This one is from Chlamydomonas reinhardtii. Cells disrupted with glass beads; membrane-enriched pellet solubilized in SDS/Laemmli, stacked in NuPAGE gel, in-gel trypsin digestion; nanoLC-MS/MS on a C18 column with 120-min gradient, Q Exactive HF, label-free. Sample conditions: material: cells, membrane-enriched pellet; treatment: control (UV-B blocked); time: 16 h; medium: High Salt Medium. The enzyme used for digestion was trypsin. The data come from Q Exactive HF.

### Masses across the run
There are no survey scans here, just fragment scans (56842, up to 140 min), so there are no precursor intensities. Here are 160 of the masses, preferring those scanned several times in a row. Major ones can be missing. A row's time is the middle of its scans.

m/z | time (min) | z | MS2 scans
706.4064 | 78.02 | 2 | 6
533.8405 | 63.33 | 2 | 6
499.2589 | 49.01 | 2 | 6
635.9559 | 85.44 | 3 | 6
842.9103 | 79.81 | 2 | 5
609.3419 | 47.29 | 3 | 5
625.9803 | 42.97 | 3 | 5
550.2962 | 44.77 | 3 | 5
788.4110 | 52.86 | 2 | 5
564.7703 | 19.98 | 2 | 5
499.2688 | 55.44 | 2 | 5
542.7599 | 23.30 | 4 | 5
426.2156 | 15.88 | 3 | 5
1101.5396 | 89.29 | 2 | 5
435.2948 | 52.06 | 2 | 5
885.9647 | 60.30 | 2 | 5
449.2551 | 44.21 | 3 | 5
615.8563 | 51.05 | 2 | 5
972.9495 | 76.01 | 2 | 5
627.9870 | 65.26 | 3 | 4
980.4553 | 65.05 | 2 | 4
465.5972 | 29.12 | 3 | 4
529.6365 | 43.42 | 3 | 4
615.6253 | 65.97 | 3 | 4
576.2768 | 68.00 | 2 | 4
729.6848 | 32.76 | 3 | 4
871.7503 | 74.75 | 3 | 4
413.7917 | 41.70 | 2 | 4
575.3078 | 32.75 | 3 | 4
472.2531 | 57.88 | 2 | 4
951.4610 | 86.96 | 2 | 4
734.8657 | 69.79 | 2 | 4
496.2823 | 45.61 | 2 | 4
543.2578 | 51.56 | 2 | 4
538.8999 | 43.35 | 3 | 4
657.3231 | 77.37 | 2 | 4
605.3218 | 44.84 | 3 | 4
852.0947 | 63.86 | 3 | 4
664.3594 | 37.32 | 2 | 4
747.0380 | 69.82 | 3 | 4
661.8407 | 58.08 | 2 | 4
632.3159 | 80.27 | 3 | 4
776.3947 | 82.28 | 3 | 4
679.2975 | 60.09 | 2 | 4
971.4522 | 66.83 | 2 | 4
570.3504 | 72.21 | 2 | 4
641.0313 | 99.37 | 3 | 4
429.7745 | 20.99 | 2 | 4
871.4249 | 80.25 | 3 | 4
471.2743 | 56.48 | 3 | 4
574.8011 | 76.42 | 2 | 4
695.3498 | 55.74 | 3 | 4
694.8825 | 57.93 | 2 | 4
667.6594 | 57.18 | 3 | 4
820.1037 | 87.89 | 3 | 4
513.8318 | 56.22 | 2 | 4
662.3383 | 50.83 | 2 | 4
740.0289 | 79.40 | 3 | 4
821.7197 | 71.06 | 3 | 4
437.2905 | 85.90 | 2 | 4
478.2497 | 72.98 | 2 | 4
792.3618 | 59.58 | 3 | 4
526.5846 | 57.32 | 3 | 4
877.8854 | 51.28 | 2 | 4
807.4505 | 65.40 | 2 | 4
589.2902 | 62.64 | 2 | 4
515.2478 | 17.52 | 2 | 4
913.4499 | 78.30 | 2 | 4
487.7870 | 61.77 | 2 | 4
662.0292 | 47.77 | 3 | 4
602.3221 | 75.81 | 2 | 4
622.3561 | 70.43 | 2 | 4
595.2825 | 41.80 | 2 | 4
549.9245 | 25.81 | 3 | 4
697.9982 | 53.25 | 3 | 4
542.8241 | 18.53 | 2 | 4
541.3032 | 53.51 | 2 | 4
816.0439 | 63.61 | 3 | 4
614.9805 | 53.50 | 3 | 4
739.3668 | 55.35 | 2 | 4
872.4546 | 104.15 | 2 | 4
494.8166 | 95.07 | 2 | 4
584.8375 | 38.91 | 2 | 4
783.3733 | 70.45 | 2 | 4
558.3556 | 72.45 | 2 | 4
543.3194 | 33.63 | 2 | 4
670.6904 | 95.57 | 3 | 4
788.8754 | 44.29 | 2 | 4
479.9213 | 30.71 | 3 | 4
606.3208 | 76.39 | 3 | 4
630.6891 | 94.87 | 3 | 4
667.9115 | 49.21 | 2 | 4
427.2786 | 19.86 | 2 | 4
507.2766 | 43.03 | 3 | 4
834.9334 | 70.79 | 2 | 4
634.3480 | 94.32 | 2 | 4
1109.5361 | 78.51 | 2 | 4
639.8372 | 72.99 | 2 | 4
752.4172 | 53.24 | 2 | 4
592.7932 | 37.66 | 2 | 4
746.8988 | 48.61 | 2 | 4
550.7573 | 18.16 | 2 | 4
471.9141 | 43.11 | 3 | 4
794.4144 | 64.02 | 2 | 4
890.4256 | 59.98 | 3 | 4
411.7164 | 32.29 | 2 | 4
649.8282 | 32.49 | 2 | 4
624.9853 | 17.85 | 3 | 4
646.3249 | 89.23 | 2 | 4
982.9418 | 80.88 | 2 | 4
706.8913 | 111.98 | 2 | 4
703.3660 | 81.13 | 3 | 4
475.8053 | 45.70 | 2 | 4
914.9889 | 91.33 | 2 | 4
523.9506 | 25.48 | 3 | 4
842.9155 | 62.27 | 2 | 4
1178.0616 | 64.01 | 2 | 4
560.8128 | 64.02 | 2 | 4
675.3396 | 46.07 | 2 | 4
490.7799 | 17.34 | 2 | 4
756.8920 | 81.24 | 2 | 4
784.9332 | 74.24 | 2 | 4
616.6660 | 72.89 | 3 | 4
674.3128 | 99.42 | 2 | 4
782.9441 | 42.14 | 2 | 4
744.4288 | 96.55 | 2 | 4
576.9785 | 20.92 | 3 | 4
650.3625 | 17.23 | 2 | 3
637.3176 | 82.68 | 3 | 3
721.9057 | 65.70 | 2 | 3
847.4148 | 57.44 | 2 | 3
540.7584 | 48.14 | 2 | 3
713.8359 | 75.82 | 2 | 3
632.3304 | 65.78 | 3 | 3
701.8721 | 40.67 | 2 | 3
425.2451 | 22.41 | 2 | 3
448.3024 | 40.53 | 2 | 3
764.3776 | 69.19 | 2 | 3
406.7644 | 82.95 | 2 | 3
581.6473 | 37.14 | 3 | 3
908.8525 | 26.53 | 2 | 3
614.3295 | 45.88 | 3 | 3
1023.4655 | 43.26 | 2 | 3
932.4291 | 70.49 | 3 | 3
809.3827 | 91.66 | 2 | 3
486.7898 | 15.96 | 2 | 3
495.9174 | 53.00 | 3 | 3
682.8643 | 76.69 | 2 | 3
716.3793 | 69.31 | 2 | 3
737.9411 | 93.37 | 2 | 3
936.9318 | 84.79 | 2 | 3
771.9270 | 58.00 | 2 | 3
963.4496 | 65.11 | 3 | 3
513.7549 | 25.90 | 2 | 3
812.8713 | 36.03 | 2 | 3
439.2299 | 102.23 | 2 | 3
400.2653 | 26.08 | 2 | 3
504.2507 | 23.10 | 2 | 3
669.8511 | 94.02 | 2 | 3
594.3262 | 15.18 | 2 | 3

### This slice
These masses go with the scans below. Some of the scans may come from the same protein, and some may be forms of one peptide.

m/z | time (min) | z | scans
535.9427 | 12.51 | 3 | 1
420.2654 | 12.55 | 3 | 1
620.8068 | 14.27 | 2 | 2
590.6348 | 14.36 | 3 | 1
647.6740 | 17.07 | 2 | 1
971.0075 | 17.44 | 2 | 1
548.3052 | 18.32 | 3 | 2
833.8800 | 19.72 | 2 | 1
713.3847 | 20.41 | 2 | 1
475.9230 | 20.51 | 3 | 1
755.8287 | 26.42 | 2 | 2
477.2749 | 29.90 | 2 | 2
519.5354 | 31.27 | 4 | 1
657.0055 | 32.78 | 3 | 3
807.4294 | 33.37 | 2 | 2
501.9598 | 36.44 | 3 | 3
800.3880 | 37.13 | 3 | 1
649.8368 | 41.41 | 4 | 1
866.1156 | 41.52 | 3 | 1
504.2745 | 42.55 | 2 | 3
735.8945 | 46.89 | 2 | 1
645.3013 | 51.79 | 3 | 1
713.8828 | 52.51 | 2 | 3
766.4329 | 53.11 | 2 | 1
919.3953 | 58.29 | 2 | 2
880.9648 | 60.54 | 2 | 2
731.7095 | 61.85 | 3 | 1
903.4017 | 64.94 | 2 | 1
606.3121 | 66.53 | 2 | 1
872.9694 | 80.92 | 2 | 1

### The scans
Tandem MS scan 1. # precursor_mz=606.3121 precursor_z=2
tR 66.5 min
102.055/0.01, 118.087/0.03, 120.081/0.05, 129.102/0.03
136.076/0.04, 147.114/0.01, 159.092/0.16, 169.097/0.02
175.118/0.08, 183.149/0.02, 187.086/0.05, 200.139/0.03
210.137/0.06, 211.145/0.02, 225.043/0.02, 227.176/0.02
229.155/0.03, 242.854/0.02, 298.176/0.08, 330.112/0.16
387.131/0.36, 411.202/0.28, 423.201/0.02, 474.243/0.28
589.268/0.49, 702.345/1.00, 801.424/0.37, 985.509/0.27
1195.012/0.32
Proposed peptide: (-17.03)-QIWVIDGQNR, probability 99%
Protein: Elongation factor EF-3 (CHLRE_14g615950v5, A0A2K3CXL2)
Fragment assignments: 175.12 y1, 474.24 y4, 589.27 y5, 702.35 y6, 801.42 y7, 411.20 b3, 159.09 imm W

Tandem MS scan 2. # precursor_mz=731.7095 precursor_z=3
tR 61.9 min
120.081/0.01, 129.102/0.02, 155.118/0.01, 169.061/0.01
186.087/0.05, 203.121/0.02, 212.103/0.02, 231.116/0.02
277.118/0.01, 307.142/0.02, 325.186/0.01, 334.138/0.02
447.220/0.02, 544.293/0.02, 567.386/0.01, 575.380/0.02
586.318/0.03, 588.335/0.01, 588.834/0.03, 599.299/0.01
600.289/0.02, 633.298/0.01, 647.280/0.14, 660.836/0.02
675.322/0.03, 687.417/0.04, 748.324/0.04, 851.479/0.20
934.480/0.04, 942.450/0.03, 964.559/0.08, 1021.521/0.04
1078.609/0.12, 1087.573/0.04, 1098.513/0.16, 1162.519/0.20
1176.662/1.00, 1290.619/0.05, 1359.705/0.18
Proposed peptide: VMFEGILLKPAM(+15.99)VTPGADC(+57.02)K, probability 90%
Protein: Fructose-bisphosphate aldolase 1, chloroplastic (ALDCHL, Q42690)
Fragment assignments: 307.14 y2, 647.28 y6, 748.32 y7, 1162.52 y11, 1290.62 y12, 231.12 b2, 129.10 y1-H2O, 203.12 a2, 120.08 imm F

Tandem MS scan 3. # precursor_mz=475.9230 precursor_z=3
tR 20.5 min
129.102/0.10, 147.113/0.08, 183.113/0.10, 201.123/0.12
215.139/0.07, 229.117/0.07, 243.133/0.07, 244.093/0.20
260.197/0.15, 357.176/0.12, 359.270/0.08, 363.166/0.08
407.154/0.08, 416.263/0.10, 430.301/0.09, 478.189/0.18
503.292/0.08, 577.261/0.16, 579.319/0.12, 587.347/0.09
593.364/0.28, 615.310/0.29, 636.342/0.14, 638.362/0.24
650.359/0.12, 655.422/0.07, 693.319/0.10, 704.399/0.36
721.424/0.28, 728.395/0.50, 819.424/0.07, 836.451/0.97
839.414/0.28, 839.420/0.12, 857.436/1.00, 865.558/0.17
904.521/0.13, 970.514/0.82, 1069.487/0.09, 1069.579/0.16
Proposed peptide: LDQVIELN(-17.03)GGKEK, probability 70%
Protein: Uncharacterized protein (CHLRE_01g002500v5, A0A2K3E4T1), if the peptide is right
Fragment assignments: 147.11 y1, 615.31 y6, 728.40 y7, 857.44 y8, 970.51 y9, 1069.58 y10, 229.12 b2, 357.18 b3, 129.10 y1-H2O, 839.42 y8-H2O, 201.12 a2

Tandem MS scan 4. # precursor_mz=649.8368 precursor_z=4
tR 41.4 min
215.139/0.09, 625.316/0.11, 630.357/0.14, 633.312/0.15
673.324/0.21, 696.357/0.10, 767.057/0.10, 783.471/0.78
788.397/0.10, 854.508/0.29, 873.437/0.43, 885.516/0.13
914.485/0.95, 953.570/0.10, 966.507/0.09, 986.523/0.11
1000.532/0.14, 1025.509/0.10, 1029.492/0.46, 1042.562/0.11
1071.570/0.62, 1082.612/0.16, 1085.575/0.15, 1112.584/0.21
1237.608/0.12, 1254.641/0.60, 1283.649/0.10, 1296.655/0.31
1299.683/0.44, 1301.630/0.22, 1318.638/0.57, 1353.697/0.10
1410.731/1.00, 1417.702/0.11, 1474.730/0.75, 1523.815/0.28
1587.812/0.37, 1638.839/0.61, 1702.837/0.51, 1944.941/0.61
Proposed peptide: LANPGAKPGIEVEYKGFEATYDVK, probability 60%
Protein: Uncharacterized protein (CHLRE_01g002500v5, A0A2K3E4T1), if the peptide is right
Fragment assignments: 625.32 y5, 696.36 y6, 1029.49 y9, 1944.94 y17, 986.52 b19 2+

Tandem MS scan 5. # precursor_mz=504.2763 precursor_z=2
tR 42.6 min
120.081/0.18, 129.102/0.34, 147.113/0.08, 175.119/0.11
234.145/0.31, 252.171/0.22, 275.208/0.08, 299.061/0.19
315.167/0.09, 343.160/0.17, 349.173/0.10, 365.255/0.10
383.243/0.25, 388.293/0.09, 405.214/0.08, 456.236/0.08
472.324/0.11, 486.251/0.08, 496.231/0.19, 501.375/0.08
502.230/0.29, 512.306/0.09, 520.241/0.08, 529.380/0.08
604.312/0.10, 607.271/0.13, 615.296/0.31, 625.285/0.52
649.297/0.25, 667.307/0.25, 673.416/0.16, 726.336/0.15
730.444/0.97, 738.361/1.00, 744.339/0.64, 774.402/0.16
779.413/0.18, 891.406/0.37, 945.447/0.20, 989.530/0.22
Proposed peptide: (+27.99)-LKLEFDSK, probability 90%
Protein: Uncharacterized protein (CHLRE_01g002500v5, A0A2K3E4T1)
Fragment assignments: 147.11 y1, 234.15 y2, 349.17 y3, 496.23 y4, 625.29 y5, 738.36 y6, 512.31 b4, 774.40 b6, 129.10 y1-H2O, 607.27 y5-H2O, 252.17 b2-H2O, 365.26 b3-H2O, 120.08 imm F

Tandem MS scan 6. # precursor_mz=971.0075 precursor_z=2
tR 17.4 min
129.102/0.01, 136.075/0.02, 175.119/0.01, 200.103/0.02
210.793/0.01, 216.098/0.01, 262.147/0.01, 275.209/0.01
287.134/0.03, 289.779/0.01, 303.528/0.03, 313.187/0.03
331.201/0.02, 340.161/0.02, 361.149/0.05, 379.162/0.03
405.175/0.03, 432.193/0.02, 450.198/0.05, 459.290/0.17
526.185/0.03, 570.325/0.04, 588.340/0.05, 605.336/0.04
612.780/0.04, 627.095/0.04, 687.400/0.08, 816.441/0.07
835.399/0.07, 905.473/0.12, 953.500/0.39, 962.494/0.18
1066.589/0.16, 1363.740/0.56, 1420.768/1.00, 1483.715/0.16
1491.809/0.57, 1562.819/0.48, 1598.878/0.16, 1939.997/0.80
Proposed peptide: YSQAAGPSLIHEVEPSKK, probability 99%
Protein: Uncharacterized protein (CHLRE_01g002500v5, A0A2K3E4T1)
Fragment assignments: 275.21 y2, 459.29 y4, 588.34 y5, 687.40 y6, 816.44 y7, 953.50 y8, 1066.59 y9, 1363.74 y12, 1420.77 y13, 1491.81 y14, 1562.82 y15, 379.16 b3, 450.20 b4, 129.10 y1-H2O, 570.33 y5-H2O, 361.15 b3-H2O, 432.19 b4-H2O, 962.49 precursor-NH3 2+, 200.10 int(QA), 216.10 int(SQ), 287.13 int(SQA), 313.19 int(PSK), 136.08 imm Y

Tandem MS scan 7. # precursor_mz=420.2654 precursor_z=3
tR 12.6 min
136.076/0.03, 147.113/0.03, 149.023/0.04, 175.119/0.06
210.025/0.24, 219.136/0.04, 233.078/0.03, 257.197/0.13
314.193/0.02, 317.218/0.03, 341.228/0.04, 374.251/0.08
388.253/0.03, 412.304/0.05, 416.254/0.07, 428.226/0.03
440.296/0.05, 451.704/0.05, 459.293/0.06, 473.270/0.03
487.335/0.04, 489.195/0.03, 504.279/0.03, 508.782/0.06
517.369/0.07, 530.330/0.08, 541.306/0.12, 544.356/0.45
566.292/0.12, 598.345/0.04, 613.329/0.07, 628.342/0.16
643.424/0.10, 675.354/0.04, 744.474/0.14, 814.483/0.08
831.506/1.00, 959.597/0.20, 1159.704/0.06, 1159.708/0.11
Proposed peptide: VSLKSTVGIKAR, probability 99%
Protein: Uncharacterized protein (CHLRE_01g002500v5, A0A2K3E4T1)
Fragment assignments: 175.12 y1, 374.25 y3, 487.34 y4, 544.36 y5, 643.42 y6, 744.47 y7, 831.51 y8, 416.25 y8 2+, 959.60 y9, 1159.71 y11, 814.48 y8-NH3

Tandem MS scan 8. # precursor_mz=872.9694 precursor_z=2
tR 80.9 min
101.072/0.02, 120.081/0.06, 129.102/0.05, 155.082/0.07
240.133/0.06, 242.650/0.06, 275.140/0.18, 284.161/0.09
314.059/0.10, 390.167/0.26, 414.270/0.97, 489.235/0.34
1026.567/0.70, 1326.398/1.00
Proposed peptide: (+27.99)-FVDVMKEQNIVPGIK, probability 35%
Protein: Fructose-bisphosphate aldolase 1, chloroplastic (ALDCHL, Q42690), if the peptide is right
Fragment assignments: 414.27 y4, 275.14 b2, 390.17 b3, 489.24 b4, 129.10 y1-H2O, 155.08 int(PG), 101.07 imm Q, 120.08 imm F

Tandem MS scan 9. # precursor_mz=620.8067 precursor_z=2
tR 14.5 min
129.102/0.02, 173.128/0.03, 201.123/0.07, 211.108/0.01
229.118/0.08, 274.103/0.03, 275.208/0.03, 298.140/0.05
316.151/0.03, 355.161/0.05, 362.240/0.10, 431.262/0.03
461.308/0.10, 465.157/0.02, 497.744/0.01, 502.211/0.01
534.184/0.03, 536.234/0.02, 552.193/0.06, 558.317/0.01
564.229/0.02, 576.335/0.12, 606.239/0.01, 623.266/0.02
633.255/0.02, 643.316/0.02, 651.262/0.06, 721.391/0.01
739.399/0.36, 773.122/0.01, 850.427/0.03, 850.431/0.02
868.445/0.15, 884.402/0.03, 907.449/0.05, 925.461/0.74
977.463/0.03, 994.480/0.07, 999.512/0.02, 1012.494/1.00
Proposed peptide: (+27.99)-SISGEYDVSKK, probability 90%
Protein: Uncharacterized protein (CHLRE_01g002500v5, A0A2K3E4T1)
Fragment assignments: 275.21 y2, 362.24 y3, 461.31 y4, 576.34 y5, 739.40 y6, 868.45 y7, 925.46 y8, 1012.49 y9, 229.12 b2, 316.15 b3, 502.21 b5, 129.10 y1-H2O, 721.39 y6-H2O, 850.43 y7-H2O, 907.45 y8-H2O, 994.48 y9-H2O, 497.74 y9-H2O 2+, 211.11 b2-H2O, 298.14 b3-H2O, 355.16 b4-H2O, 201.12 a2, 274.10 int(SGE)

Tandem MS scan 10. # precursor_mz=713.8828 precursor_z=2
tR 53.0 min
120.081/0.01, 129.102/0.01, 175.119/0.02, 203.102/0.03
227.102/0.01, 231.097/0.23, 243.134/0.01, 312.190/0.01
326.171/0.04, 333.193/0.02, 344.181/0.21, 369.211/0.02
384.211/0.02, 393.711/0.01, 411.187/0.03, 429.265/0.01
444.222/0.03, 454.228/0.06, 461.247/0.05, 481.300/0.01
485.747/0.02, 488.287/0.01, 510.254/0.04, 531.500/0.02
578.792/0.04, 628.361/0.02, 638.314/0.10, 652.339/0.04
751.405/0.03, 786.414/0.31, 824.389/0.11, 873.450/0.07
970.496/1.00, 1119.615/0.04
Proposed peptide: TELLPSPEVQWK, probability 99%
Protein: Uncharacterized protein (CHLRE_01g002500v5, A0A2K3E4T1)
Fragment assignments: 333.19 y2, 461.25 y3, 786.41 y6, 393.71 y6 2+, 873.45 y7, 970.50 y8, 485.75 y8 2+, 231.10 b2, 344.18 b3, 129.10 y1-H2O, 444.22 y3-NH3, 326.17 b3-H2O, 203.10 a2, 227.10 int(PE), 243.13 int(EL), 411.19 int(PSPE), 454.23 int(PEVQ), 510.25 int(PSPEV), 638.31 int(PSPEVQ)

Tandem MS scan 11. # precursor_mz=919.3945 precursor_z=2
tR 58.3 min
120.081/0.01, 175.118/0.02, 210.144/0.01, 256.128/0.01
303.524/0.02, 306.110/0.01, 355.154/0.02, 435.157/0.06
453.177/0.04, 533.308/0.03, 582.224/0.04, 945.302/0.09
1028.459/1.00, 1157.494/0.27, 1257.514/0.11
Proposed peptide: FSW(+31.99)EVEPSYC(+57.02)FQAR, probability 40%
Protein: Uncharacterized protein (CHLRE_01g002500v5, A0A2K3E4T1), if the peptide is right
Fragment assignments: 175.12 y1, 1028.46 y8, 453.18 b3, 582.22 b4, 1157.49 b9, 306.11 int(SW(+31.99)), 120.08 imm F

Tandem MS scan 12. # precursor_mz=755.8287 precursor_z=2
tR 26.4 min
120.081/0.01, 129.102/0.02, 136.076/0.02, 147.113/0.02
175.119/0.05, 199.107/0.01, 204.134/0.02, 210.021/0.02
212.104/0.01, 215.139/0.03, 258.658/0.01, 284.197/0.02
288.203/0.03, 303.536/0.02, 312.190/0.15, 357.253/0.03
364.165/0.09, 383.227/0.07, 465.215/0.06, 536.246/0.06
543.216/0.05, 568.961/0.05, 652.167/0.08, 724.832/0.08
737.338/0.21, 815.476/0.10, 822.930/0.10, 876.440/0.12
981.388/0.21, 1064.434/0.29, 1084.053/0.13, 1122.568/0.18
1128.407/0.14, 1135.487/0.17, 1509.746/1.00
Proposed peptide: (+27.99)-GILAM(+15.99)DESNATC(+57.02)GK, probability 90%
Protein: Fructose-bisphosphate aldolase 1, chloroplastic (ALDCHL, Q42690)
Fragment assignments: 147.11 y1, 204.13 y2, 364.17 y3, 465.22 y4, 536.25 y5, 981.39 y9, 199.11 b2, 312.19 b3, 383.23 b4, 129.10 y1-H2O, 1064.43 y10-CH4SO, 284.20 a3

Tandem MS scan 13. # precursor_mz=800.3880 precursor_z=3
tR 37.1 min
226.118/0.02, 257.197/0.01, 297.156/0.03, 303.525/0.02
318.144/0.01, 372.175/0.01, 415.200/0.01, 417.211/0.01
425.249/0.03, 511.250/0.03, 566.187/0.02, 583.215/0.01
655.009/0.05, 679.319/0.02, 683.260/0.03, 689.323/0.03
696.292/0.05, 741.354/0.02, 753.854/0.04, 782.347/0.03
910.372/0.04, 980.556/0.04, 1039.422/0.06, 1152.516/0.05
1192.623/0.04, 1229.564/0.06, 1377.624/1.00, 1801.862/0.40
Proposed peptide: VTFSYPGAAKPQLEQVTC(+57.02)SC(+57.02)R, probability 90%
Protein: Elongation factor EF-3 (CHLRE_14g615950v5, A0A2K3CXL2)
Fragment assignments: 683.26 y5, 910.37 y7, 1039.42 y8, 1152.52 y9, 1377.62 y11, 689.32 y11 2+, 1801.86 y16, 417.21 b4-H2O, 226.12 int(PQ), 297.16 int(PGAA), 318.14 int(YPG), 425.25 int(AKPQ)

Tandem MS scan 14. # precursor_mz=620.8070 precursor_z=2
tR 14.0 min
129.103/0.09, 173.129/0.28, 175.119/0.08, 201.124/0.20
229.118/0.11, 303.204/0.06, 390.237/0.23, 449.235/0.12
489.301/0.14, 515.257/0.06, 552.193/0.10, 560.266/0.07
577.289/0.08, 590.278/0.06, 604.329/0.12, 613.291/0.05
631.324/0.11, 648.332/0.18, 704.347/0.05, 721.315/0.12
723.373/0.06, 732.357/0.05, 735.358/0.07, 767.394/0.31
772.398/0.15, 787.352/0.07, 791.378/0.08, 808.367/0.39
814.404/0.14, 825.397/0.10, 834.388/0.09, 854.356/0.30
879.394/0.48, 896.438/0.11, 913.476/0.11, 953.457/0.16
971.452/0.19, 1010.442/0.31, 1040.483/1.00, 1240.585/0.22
Proposed peptide: SISGEYDVSK(+27.99)K, probability 85%
Protein: Uncharacterized protein (CHLRE_01g002500v5, A0A2K3E4T1)
Fragment assignments: 303.20 y2, 390.24 y3, 489.30 y4, 604.33 y5, 767.39 y6, 896.44 y7, 953.46 y8, 1040.48 y9, 577.29 y10 2+, 201.12 b2, 129.10 y1-H2O, 173.13 a2

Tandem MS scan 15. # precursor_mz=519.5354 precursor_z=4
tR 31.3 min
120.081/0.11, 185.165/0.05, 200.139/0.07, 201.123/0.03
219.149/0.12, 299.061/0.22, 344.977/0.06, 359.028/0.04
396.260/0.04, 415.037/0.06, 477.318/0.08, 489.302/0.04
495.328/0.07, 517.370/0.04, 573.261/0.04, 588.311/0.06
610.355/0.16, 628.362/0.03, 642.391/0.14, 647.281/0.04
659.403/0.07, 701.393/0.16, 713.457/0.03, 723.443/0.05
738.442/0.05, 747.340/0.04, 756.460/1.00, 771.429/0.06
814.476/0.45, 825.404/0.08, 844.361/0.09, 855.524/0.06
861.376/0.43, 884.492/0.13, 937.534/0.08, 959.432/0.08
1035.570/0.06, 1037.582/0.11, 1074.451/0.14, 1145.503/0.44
Proposed peptide: FVDVM(+15.99)KEQNIVPGIKVDK, probability 60%
Protein: Fructose-bisphosphate aldolase 1, chloroplastic (ALDCHL, Q42690), if the peptide is right
Fragment assignments: 489.30 y4, 659.40 y6, 756.46 y7, 855.52 y8, 642.39 y6-NH3, 738.44 y7-H2O, 219.15 a2, 396.26 int(PGIK), 495.33 int(PGIKV), 610.36 int(PGIKVD), 120.08 imm F

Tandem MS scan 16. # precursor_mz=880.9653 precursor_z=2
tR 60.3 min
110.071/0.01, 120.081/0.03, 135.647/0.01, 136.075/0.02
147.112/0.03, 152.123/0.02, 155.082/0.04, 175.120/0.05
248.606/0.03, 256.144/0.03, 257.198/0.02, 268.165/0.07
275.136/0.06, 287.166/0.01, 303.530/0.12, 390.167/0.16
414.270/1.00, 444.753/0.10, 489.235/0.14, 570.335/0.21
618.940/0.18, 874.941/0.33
Proposed peptide: (+27.99)-FVDVM(+15.99)KEQNIVPGIK, probability 40%
Protein: Fructose-bisphosphate aldolase 1, chloroplastic (ALDCHL, Q42690), if the peptide is right
Fragment assignments: 147.11 y1, 414.27 y4, 275.14 b2, 390.17 b3, 489.24 b4, 155.08 int(PG), 268.17 int(PGI), 120.08 imm F

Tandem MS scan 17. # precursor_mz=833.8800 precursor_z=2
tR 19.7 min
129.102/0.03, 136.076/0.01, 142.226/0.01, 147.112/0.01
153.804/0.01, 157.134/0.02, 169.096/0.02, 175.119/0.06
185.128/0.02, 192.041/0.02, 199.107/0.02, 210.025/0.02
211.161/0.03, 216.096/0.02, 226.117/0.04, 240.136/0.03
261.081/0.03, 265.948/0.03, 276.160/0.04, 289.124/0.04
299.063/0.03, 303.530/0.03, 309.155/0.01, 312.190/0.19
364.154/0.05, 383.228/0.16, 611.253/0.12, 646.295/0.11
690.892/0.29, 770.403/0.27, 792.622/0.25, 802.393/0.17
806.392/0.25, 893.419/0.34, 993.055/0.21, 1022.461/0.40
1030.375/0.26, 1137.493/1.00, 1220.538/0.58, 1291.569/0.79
Against scan 12, this peptide measures about 156.10 Da heavier. Recurring here: scan 12's b2, b3 and b4. Shifted by that mass: that scan's y9 to 1137.49 (y10 here).
Proposed peptide: (+27.99)-GILAM(+15.99)DESNATC(+57.02)GKR, probability 85%
Protein: Fructose-bisphosphate aldolase 1, chloroplastic (ALDCHL, Q42690)
Fragment assignments: 175.12 y1, 806.39 y7, 893.42 y8, 1022.46 y9, 1137.49 y10, 199.11 b2, 312.19 b3, 383.23 b4, 1291.57 y12-CH4SO, 157.13 int(LA-CO), 185.13 int(LA)

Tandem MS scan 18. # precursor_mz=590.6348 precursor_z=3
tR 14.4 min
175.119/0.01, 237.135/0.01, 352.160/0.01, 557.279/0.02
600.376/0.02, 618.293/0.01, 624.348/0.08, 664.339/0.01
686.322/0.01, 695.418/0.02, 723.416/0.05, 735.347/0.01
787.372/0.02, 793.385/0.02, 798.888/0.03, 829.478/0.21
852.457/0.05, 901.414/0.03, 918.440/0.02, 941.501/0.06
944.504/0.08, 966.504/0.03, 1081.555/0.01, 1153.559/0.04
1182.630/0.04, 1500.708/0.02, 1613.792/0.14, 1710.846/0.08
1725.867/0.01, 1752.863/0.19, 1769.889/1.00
Proposed peptide: RLD(-18.01)SIGVENTEENRR, probability 65%; or RLDS(-18.01)IGVENTEENRR, probability 20%
The fragments leave the site open.
Protein: Fructose-bisphosphate aldolase 1, chloroplastic (ALDCHL, Q42690)
Fragment assignments (first sequence): 175.12 y1, 918.44 y7, 1500.71 y13, 1613.79 y14, 624.35 b6, 723.42 b7, 852.46 b8, 966.50 b9, 557.28 y4-NH3, 686.32 y5-NH3, 787.37 y6-NH3, 901.41 y7-NH3, 798.89 y14-NH3 2+, 695.42 a7, 1769.89 precursor

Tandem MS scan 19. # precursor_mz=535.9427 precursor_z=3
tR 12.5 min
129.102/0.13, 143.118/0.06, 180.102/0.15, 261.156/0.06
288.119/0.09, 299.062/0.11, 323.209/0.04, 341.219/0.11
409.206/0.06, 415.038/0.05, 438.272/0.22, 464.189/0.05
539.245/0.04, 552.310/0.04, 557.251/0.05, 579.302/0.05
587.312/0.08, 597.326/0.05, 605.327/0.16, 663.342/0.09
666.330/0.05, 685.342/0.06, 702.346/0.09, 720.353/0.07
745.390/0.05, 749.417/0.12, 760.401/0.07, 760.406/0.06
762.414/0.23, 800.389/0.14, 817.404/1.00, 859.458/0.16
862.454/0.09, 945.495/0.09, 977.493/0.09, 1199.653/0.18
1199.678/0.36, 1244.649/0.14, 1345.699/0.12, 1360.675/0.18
Proposed peptide: LM(+15.99)TGELKPDSGTVNK, probability 99%
Protein: Elongation factor EF-3 (CHLRE_14g615950v5, A0A2K3CXL2)
Fragment assignments: 261.16 y2, 605.33 y6, 720.35 y7, 817.40 y8, 409.21 y8 2+, 945.50 y9, 1244.65 y12, 1345.70 y13, 129.10 y1-H2O, 587.31 y6-H2O, 702.35 y7-H2O, 597.33 b6-CH4SO, 288.12 int(TGE)
Probable second peptide in the scan: GISM(+15.99)PPKQPDVPPPK, charge 3, m/z 535.29; its peaks: 341.22 y3, 438.27 y4, 749.42 y7, 1199.68 y11

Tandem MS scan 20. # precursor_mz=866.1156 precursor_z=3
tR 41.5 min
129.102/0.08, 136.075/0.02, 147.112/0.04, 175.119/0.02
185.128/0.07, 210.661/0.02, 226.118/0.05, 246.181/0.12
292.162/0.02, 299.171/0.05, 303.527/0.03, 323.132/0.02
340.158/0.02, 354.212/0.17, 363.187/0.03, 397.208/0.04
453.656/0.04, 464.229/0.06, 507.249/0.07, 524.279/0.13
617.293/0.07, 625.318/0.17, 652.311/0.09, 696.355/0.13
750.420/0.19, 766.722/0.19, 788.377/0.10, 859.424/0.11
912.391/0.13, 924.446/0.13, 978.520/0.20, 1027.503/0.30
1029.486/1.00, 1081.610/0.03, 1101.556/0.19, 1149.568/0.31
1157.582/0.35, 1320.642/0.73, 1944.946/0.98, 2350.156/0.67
Proposed peptide: LANPGAKPGIEVEYKGFEATYDVK, probability 99%
Protein: Uncharacterized protein (CHLRE_01g002500v5, A0A2K3E4T1)
Fragment assignments: 147.11 y1, 246.18 y2, 625.32 y5, 696.36 y6, 1029.49 y9, 1157.58 y10, 1320.64 y11, 924.45 y16 2+, 1944.95 y17, 766.72 y21 3+, 185.13 b2, 299.17 b3, 524.28 b6, 129.10 y1-H2O, 652.31 y11-NH3 2+, 226.12 int(PGA), 340.16 int(ANPG), 354.21 int(PGAK), 397.21 int(PGIE), 136.08 imm Y

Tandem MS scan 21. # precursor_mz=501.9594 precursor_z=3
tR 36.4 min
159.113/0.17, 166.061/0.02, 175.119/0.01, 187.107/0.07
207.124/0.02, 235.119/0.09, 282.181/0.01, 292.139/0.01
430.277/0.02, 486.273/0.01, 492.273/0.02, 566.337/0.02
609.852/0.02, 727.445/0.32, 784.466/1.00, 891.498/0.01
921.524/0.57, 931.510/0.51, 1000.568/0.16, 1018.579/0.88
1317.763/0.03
Proposed peptide: SVVSIPHGPSIIAAR, probability 99%
Protein: Fructose-bisphosphate aldolase 1, chloroplastic (ALDCHL, Q42690)
Fragment assignments: 175.12 y1, 430.28 y4, 727.45 y7, 784.47 y8, 921.52 y9, 1018.58 y10, 566.34 y11 2+, 609.85 y12 2+, 1317.76 y13, 187.11 b2, 1000.57 y10-H2O, 159.11 a2, 207.12 int(PH-CO), 235.12 int(PH), 292.14 int(PHG)

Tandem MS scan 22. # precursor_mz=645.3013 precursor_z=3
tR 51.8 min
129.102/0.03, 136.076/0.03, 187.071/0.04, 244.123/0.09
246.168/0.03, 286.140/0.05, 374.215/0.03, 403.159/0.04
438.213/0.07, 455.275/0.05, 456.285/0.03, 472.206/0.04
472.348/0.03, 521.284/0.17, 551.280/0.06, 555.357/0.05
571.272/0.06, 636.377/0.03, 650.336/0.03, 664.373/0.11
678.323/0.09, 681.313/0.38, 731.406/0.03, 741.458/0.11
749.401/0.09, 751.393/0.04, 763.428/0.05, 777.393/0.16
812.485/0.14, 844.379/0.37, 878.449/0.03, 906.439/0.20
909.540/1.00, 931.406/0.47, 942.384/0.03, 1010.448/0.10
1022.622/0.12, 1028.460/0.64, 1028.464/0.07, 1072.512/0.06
Proposed peptide: KFSWEVEPSYC(+57.02)FQAR, probability 99%
Protein: Uncharacterized protein (CHLRE_01g002500v5, A0A2K3E4T1)
Fragment assignments: 374.22 y3, 521.28 y4, 681.31 y5, 844.38 y6, 931.41 y7, 1028.46 y8, 678.32 b5, 777.39 b6, 906.44 b7, 1010.45 y8-H2O, 1072.51 b9-H2O, 749.40 a6, 403.16 int(SWE), 136.08 imm Y

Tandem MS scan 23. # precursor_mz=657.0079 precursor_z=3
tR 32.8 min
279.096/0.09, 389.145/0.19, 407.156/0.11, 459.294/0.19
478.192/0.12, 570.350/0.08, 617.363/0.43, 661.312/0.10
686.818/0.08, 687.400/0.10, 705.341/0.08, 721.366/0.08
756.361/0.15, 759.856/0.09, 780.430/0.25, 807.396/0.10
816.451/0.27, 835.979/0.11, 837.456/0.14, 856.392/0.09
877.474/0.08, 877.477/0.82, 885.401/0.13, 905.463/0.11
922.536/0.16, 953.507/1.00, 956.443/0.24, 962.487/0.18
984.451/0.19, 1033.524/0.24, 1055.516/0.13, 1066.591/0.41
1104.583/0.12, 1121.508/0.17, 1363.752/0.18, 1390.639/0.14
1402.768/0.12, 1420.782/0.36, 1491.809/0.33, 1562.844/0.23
Against scan 6, this peptide measures about 28.00 Da heavier. Shared peaks include that scan's y6, y7, y8, y9, y12, y13, y14 and y15. Shifted by that mass: scan 6's b3 to 407.16, b4 to 478.19.
Proposed peptide: (+27.99)-YSQAAGPSLIHEVEPSKK, probability 80%; or YS(+27.99)QAAGPSLIHEVEPSKK, probability 10%
The fragments leave the site open.
Protein: Uncharacterized protein (CHLRE_01g002500v5, A0A2K3E4T1)
Fragment assignments (first sequence): 459.29 y4, 687.40 y6, 816.45 y7, 953.51 y8, 1066.59 y9, 1363.75 y12, 1420.78 y13, 1491.81 y14, 1562.84 y15, 279.10 b2, 407.16 b3, 478.19 b4, 1402.77 y13-H2O, 837.46 y16-NH3 2+, 389.15 b3-H2O, 885.40 b9-H2O

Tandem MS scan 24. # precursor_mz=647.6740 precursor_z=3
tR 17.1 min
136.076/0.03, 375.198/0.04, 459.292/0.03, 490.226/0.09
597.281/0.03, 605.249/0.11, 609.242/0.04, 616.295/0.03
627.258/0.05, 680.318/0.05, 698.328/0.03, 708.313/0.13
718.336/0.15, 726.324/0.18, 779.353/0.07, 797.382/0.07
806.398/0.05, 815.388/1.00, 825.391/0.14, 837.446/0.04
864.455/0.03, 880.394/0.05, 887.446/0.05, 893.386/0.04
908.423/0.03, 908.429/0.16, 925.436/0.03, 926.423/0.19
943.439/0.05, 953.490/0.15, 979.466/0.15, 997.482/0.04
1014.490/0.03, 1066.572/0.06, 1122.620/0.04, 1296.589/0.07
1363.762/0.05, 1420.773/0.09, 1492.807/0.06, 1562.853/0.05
The same neutral mass as scan 6, at another charge and at about the same time. Recurring here: that scan's y4, y8, y9, y12 and y13.
Proposed peptide: YSQAAGPSLIHEVEPSKK, probability 90%
Protein: Uncharacterized protein (CHLRE_01g002500v5, A0A2K3E4T1)
Fragment assignments: 459.29 y4, 953.49 y8, 1066.57 y9, 1363.76 y12, 1420.77 y13, 1562.85 y15, 837.45 y16-NH3 2+, 825.39 b16-NH3 2+, 136.08 imm Y

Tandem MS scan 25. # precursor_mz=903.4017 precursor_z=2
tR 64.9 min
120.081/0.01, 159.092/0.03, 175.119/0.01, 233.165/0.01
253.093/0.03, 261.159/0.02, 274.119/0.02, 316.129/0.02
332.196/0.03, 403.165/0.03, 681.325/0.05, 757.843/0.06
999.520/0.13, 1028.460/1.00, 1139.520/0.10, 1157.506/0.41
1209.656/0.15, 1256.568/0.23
Proposed peptide: FSWEVEPSYC(+57.02)FQAR, probability 90%
Protein: Uncharacterized protein (CHLRE_01g002500v5, A0A2K3E4T1)
Fragment assignments: 175.12 y1, 681.33 y5, 1028.46 y8, 1157.51 y9, 1256.57 y10, 274.12 int(SW), 316.13 int(WE), 120.08 imm F, 159.09 imm W

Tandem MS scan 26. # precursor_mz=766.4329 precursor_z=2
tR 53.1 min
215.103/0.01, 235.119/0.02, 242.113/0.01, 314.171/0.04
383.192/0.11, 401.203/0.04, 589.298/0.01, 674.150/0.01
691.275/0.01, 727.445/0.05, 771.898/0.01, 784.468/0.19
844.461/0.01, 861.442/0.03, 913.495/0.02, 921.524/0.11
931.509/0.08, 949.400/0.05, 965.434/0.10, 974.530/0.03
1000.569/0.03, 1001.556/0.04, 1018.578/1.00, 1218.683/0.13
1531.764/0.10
Relative to scan 21, this peptide measures about 27.99 Da heavier. Shared peaks include that scan's y7, y8, y9 and y10. Moved by the same mass: that scan's b2 to 215.10.
Proposed peptide: (+27.99)-SVVSIPHGPSIIAAR, probability 85%
Protein: Fructose-bisphosphate aldolase 1, chloroplastic (ALDCHL, Q42690)
Fragment assignments: 727.45 y7, 784.47 y8, 921.52 y9, 1018.58 y10, 1218.68 y12, 215.10 b2, 314.17 b3, 401.20 b4, 1000.57 y10-H2O, 1001.56 y10-NH3, 383.19 b4-H2O, 235.12 int(PH), 242.11 int(GPS)

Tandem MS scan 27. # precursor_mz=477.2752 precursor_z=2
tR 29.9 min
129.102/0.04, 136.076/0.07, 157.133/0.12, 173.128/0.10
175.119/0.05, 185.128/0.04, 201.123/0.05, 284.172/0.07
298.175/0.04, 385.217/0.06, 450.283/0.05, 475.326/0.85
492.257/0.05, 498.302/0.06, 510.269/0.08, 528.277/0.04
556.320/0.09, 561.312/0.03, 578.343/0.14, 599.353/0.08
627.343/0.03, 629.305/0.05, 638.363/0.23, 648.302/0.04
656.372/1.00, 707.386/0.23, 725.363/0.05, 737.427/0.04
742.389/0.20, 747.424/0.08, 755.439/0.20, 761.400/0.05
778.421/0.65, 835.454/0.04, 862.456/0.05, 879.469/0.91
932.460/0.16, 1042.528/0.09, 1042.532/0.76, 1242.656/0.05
Proposed peptide: (+27.99)-GLVGTLTHK, probability 80%
Protein: Uncharacterized protein (CHLRE_01g002500v5, A0A2K3E4T1), if the peptide is right
Fragment assignments: 284.17 y2, 385.22 y3, 498.30 y4, 599.35 y5, 656.37 y6, 755.44 y7, 298.18 b3, 129.10 y1-H2O, 638.36 y6-H2O, 737.43 y7-H2O

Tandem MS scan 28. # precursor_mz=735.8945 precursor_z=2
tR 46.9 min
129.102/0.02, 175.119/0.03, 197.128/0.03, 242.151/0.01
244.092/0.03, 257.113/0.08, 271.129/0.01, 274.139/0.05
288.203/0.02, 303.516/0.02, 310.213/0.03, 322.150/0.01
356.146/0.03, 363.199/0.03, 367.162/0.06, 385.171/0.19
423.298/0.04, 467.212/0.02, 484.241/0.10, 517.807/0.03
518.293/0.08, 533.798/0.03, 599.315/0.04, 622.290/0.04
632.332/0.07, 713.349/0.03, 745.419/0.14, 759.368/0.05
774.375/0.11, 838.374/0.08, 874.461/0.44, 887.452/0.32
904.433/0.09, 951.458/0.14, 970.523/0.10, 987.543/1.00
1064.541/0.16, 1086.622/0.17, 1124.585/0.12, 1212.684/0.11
Proposed peptide: (+27.99)-LDQVIELNGGKEK, probability 75%
Protein: Uncharacterized protein (CHLRE_01g002500v5, A0A2K3E4T1), if the peptide is right
Fragment assignments: 518.29 y5, 632.33 y6, 745.42 y7, 874.46 y8, 987.54 y9, 1086.62 y10, 257.11 b2, 385.17 b3, 484.24 b4, 129.10 y1-H2O, 970.52 y9-NH3, 367.16 b3-H2O, 467.21 b4-NH3, 244.09 int(DQ)

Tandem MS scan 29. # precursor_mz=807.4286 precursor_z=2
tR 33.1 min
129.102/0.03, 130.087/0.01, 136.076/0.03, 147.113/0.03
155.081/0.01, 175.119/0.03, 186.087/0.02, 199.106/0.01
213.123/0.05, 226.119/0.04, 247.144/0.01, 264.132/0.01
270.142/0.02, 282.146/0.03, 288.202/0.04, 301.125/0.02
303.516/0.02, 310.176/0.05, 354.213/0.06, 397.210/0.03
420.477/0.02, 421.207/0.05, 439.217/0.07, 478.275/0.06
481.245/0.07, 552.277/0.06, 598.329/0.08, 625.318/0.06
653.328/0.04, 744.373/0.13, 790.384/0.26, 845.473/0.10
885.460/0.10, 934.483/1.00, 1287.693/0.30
Proposed peptide: (+27.99)-LANPGAKPGIEVEYK, probability 90%
Protein: Uncharacterized protein (CHLRE_01g002500v5, A0A2K3E4T1)
Fragment assignments: 147.11 y1, 310.18 y2, 439.22 y3, 934.48 y8, 1287.69 y12, 213.12 b2, 481.25 b5, 552.28 b6, 129.10 y1-H2O, 130.09 y1-NH3, 421.21 y3-H2O, 155.08 int(PG), 186.09 int(AN), 226.12 int(PGA), 354.21 int(PGAK), 397.21 int(PGIE), 625.32 int(PGIEVE), 136.08 imm Y

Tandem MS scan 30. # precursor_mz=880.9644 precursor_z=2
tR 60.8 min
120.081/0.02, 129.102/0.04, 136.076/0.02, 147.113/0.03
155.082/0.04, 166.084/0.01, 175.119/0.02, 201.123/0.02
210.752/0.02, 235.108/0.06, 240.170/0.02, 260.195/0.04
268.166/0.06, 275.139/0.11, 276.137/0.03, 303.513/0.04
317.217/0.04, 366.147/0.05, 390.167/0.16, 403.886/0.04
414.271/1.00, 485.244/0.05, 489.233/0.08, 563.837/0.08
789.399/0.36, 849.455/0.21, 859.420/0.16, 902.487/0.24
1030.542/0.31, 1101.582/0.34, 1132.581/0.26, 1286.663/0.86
Proposed peptide: (+27.99)-FVDVM(+15.99)KEQNIVPGIK, probability 90%
Protein: Fructose-bisphosphate aldolase 1, chloroplastic (ALDCHL, Q42690)
Fragment assignments: 147.11 y1, 260.20 y2, 317.22 y3, 414.27 y4, 275.14 b2, 390.17 b3, 489.23 b4, 129.10 y1-H2O, 268.17 int(PGI), 120.08 imm F

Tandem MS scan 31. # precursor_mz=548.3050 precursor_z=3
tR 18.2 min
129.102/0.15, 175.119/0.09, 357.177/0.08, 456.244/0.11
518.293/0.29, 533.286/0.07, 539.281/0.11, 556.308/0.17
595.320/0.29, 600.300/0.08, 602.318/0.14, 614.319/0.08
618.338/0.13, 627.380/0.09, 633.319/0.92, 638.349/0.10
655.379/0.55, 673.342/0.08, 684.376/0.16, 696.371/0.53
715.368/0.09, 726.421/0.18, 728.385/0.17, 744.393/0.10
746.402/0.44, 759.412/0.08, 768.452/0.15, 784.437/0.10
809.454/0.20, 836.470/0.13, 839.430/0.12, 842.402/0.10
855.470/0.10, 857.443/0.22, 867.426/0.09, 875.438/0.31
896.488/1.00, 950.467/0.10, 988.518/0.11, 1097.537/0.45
Proposed peptide: AKLDQVIELN(+0.98)GGKEK, probability 98%
Protein: Uncharacterized protein (CHLRE_01g002500v5, A0A2K3E4T1)
Fragment assignments: 518.29 y5, 633.32 y6, 746.40 y7, 875.44 y8, 988.52 y9, 556.31 b5, 655.38 b6, 768.45 b7, 684.38 b13 2+, 129.10 y1-H2O, 728.39 y7-H2O, 857.44 y8-H2O, 539.28 b5-NH3, 638.35 b6-NH3, 627.38 a6, 357.18 int(LDQ), 456.24 int(LDQV)

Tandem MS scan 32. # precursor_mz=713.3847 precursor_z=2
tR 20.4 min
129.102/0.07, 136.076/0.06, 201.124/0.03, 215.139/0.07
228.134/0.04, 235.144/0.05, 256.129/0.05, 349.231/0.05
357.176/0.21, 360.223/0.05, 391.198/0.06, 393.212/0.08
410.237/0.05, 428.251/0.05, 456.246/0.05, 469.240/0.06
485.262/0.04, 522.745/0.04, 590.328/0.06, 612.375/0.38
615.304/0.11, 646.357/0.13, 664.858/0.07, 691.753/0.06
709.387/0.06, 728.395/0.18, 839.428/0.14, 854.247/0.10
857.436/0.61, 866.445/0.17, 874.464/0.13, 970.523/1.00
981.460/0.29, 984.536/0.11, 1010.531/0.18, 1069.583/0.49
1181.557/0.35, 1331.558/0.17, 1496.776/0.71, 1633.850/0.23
Proposed peptide: LDQVIELN(-17.03)GGKEK, probability 30%
Protein: Uncharacterized protein (CHLRE_01g002500v5, A0A2K3E4T1), if the peptide is right
Fragment assignments: 615.30 y6, 728.40 y7, 857.44 y8, 970.52 y9, 1069.58 y10, 357.18 b3, 456.25 b4, 129.10 y1-H2O, 839.43 y8-H2O, 590.33 y11-H2O 2+, 201.12 a2, 428.25 a4, 228.13 int(QV)

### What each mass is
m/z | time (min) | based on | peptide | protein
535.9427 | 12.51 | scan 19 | LM(+15.99)TGELKPDSGTVNK | Elongation factor EF-3 (A0A2K3CXL2)
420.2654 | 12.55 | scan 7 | VSLKSTVGIKAR | Uncharacterized protein (A0A2K3E4T1)
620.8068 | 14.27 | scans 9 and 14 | (+27.99)-SISGEYDVSKK | Uncharacterized protein (A0A2K3E4T1)
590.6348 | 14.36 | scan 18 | RLD(-18.01)SIGVENTEENRR (site uncertain) | ALDCHL
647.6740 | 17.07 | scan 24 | YSQAAGPSLIHEVEPSKK | Uncharacterized protein (A0A2K3E4T1)
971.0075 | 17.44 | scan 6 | YSQAAGPSLIHEVEPSKK | Uncharacterized protein (A0A2K3E4T1)
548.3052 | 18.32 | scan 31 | AKLDQVIELN(+0.98)GGKEK | Uncharacterized protein (A0A2K3E4T1)
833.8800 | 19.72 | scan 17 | (+27.99)-GILAM(+15.99)DESNATC(+57.02)GKR | ALDCHL
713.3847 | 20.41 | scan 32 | LDQVIELN(-17.03)GGKEK (only a guess) | Uncharacterized protein (A0A2K3E4T1), if the peptide is right
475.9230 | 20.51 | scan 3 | LDQVIELN(-17.03)GGKEK (uncertain) | Uncharacterized protein (A0A2K3E4T1), if the peptide is right
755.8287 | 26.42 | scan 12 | (+27.99)-GILAM(+15.99)DESNATC(+57.02)GK | ALDCHL
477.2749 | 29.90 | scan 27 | (+27.99)-GLVGTLTHK (uncertain) | Uncharacterized protein (A0A2K3E4T1), if the peptide is right
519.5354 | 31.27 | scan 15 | FVDVM(+15.99)KEQNIVPGIKVDK (uncertain) | ALDCHL, if the peptide is right
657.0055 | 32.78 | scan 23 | (+27.99)-YSQAAGPSLIHEVEPSKK (site uncertain) | Uncharacterized protein (A0A2K3E4T1)
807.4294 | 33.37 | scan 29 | (+27.99)-LANPGAKPGIEVEYK | Uncharacterized protein (A0A2K3E4T1)
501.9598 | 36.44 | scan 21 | SVVSIPHGPSIIAAR | ALDCHL
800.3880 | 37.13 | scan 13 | VTFSYPGAAKPQLEQVTC(+57.02)SC(+57.02)R | Elongation factor EF-3 (A0A2K3CXL2)
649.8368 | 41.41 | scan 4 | LANPGAKPGIEVEYKGFEATYDVK (uncertain) | Uncharacterized protein (A0A2K3E4T1), if the peptide is right
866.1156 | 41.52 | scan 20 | LANPGAKPGIEVEYKGFEATYDVK | Uncharacterized protein (A0A2K3E4T1)
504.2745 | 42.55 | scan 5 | (+27.99)-LKLEFDSK | Uncharacterized protein (A0A2K3E4T1)
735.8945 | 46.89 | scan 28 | (+27.99)-LDQVIELNGGKEK (uncertain) | Uncharacterized protein (A0A2K3E4T1), if the peptide is right
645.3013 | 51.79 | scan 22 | KFSWEVEPSYC(+57.02)FQAR | Uncharacterized protein (A0A2K3E4T1)
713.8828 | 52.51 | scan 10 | TELLPSPEVQWK | Uncharacterized protein (A0A2K3E4T1)
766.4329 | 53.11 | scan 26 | (+27.99)-SVVSIPHGPSIIAAR | ALDCHL
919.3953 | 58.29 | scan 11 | FSW(+31.99)EVEPSYC(+57.02)FQAR (only a guess) | Uncharacterized protein (A0A2K3E4T1), if the peptide is right
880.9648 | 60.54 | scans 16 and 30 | (+27.99)-FVDVM(+15.99)KEQNIVPGIK | ALDCHL
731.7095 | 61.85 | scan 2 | VMFEGILLKPAM(+15.99)VTPGADC(+57.02)K | ALDCHL
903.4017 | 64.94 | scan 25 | FSWEVEPSYC(+57.02)FQAR | Uncharacterized protein (A0A2K3E4T1)
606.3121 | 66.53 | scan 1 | (-17.03)-QIWVIDGQNR | Elongation factor EF-3 (A0A2K3CXL2)
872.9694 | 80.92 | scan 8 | (+27.99)-FVDVMKEQNIVPGIK (only a guess) | ALDCHL, if the peptide is right

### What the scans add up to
- Scans 1, 13 and 19: 3 peptides of Elongation factor EF-3 (CHLRE_14g615950v5, A0A2K3CXL2). These scans cover residues 768-788, 809-823 and 883-892 of its 1073 residues.
- Scans 2, 12, 17, 18, 21, 26 and 30: 6 peptides of Fructose-bisphosphate aldolase 1, chloroplastic (ALDCHL, Q42690). These scans cover residues 47-75, 111-125, 167-181 and 238-257 of its 377 residues. Scans 8, 15 and 16 may belong here too.
- Scans 5, 6, 7, 9, 10, 14, 20, 22, 23, 24, 25, 29 and 31: 10 peptides of Uncharacterized protein (CHLRE_01g002500v5, A0A2K3E4T1). These scans cover residues 5-15, 35-58, 86-97, 105-119, 121-143 and 169-198 of its 243 residues. Scans 3, 4, 11, 27, 28 and 32 may belong here too.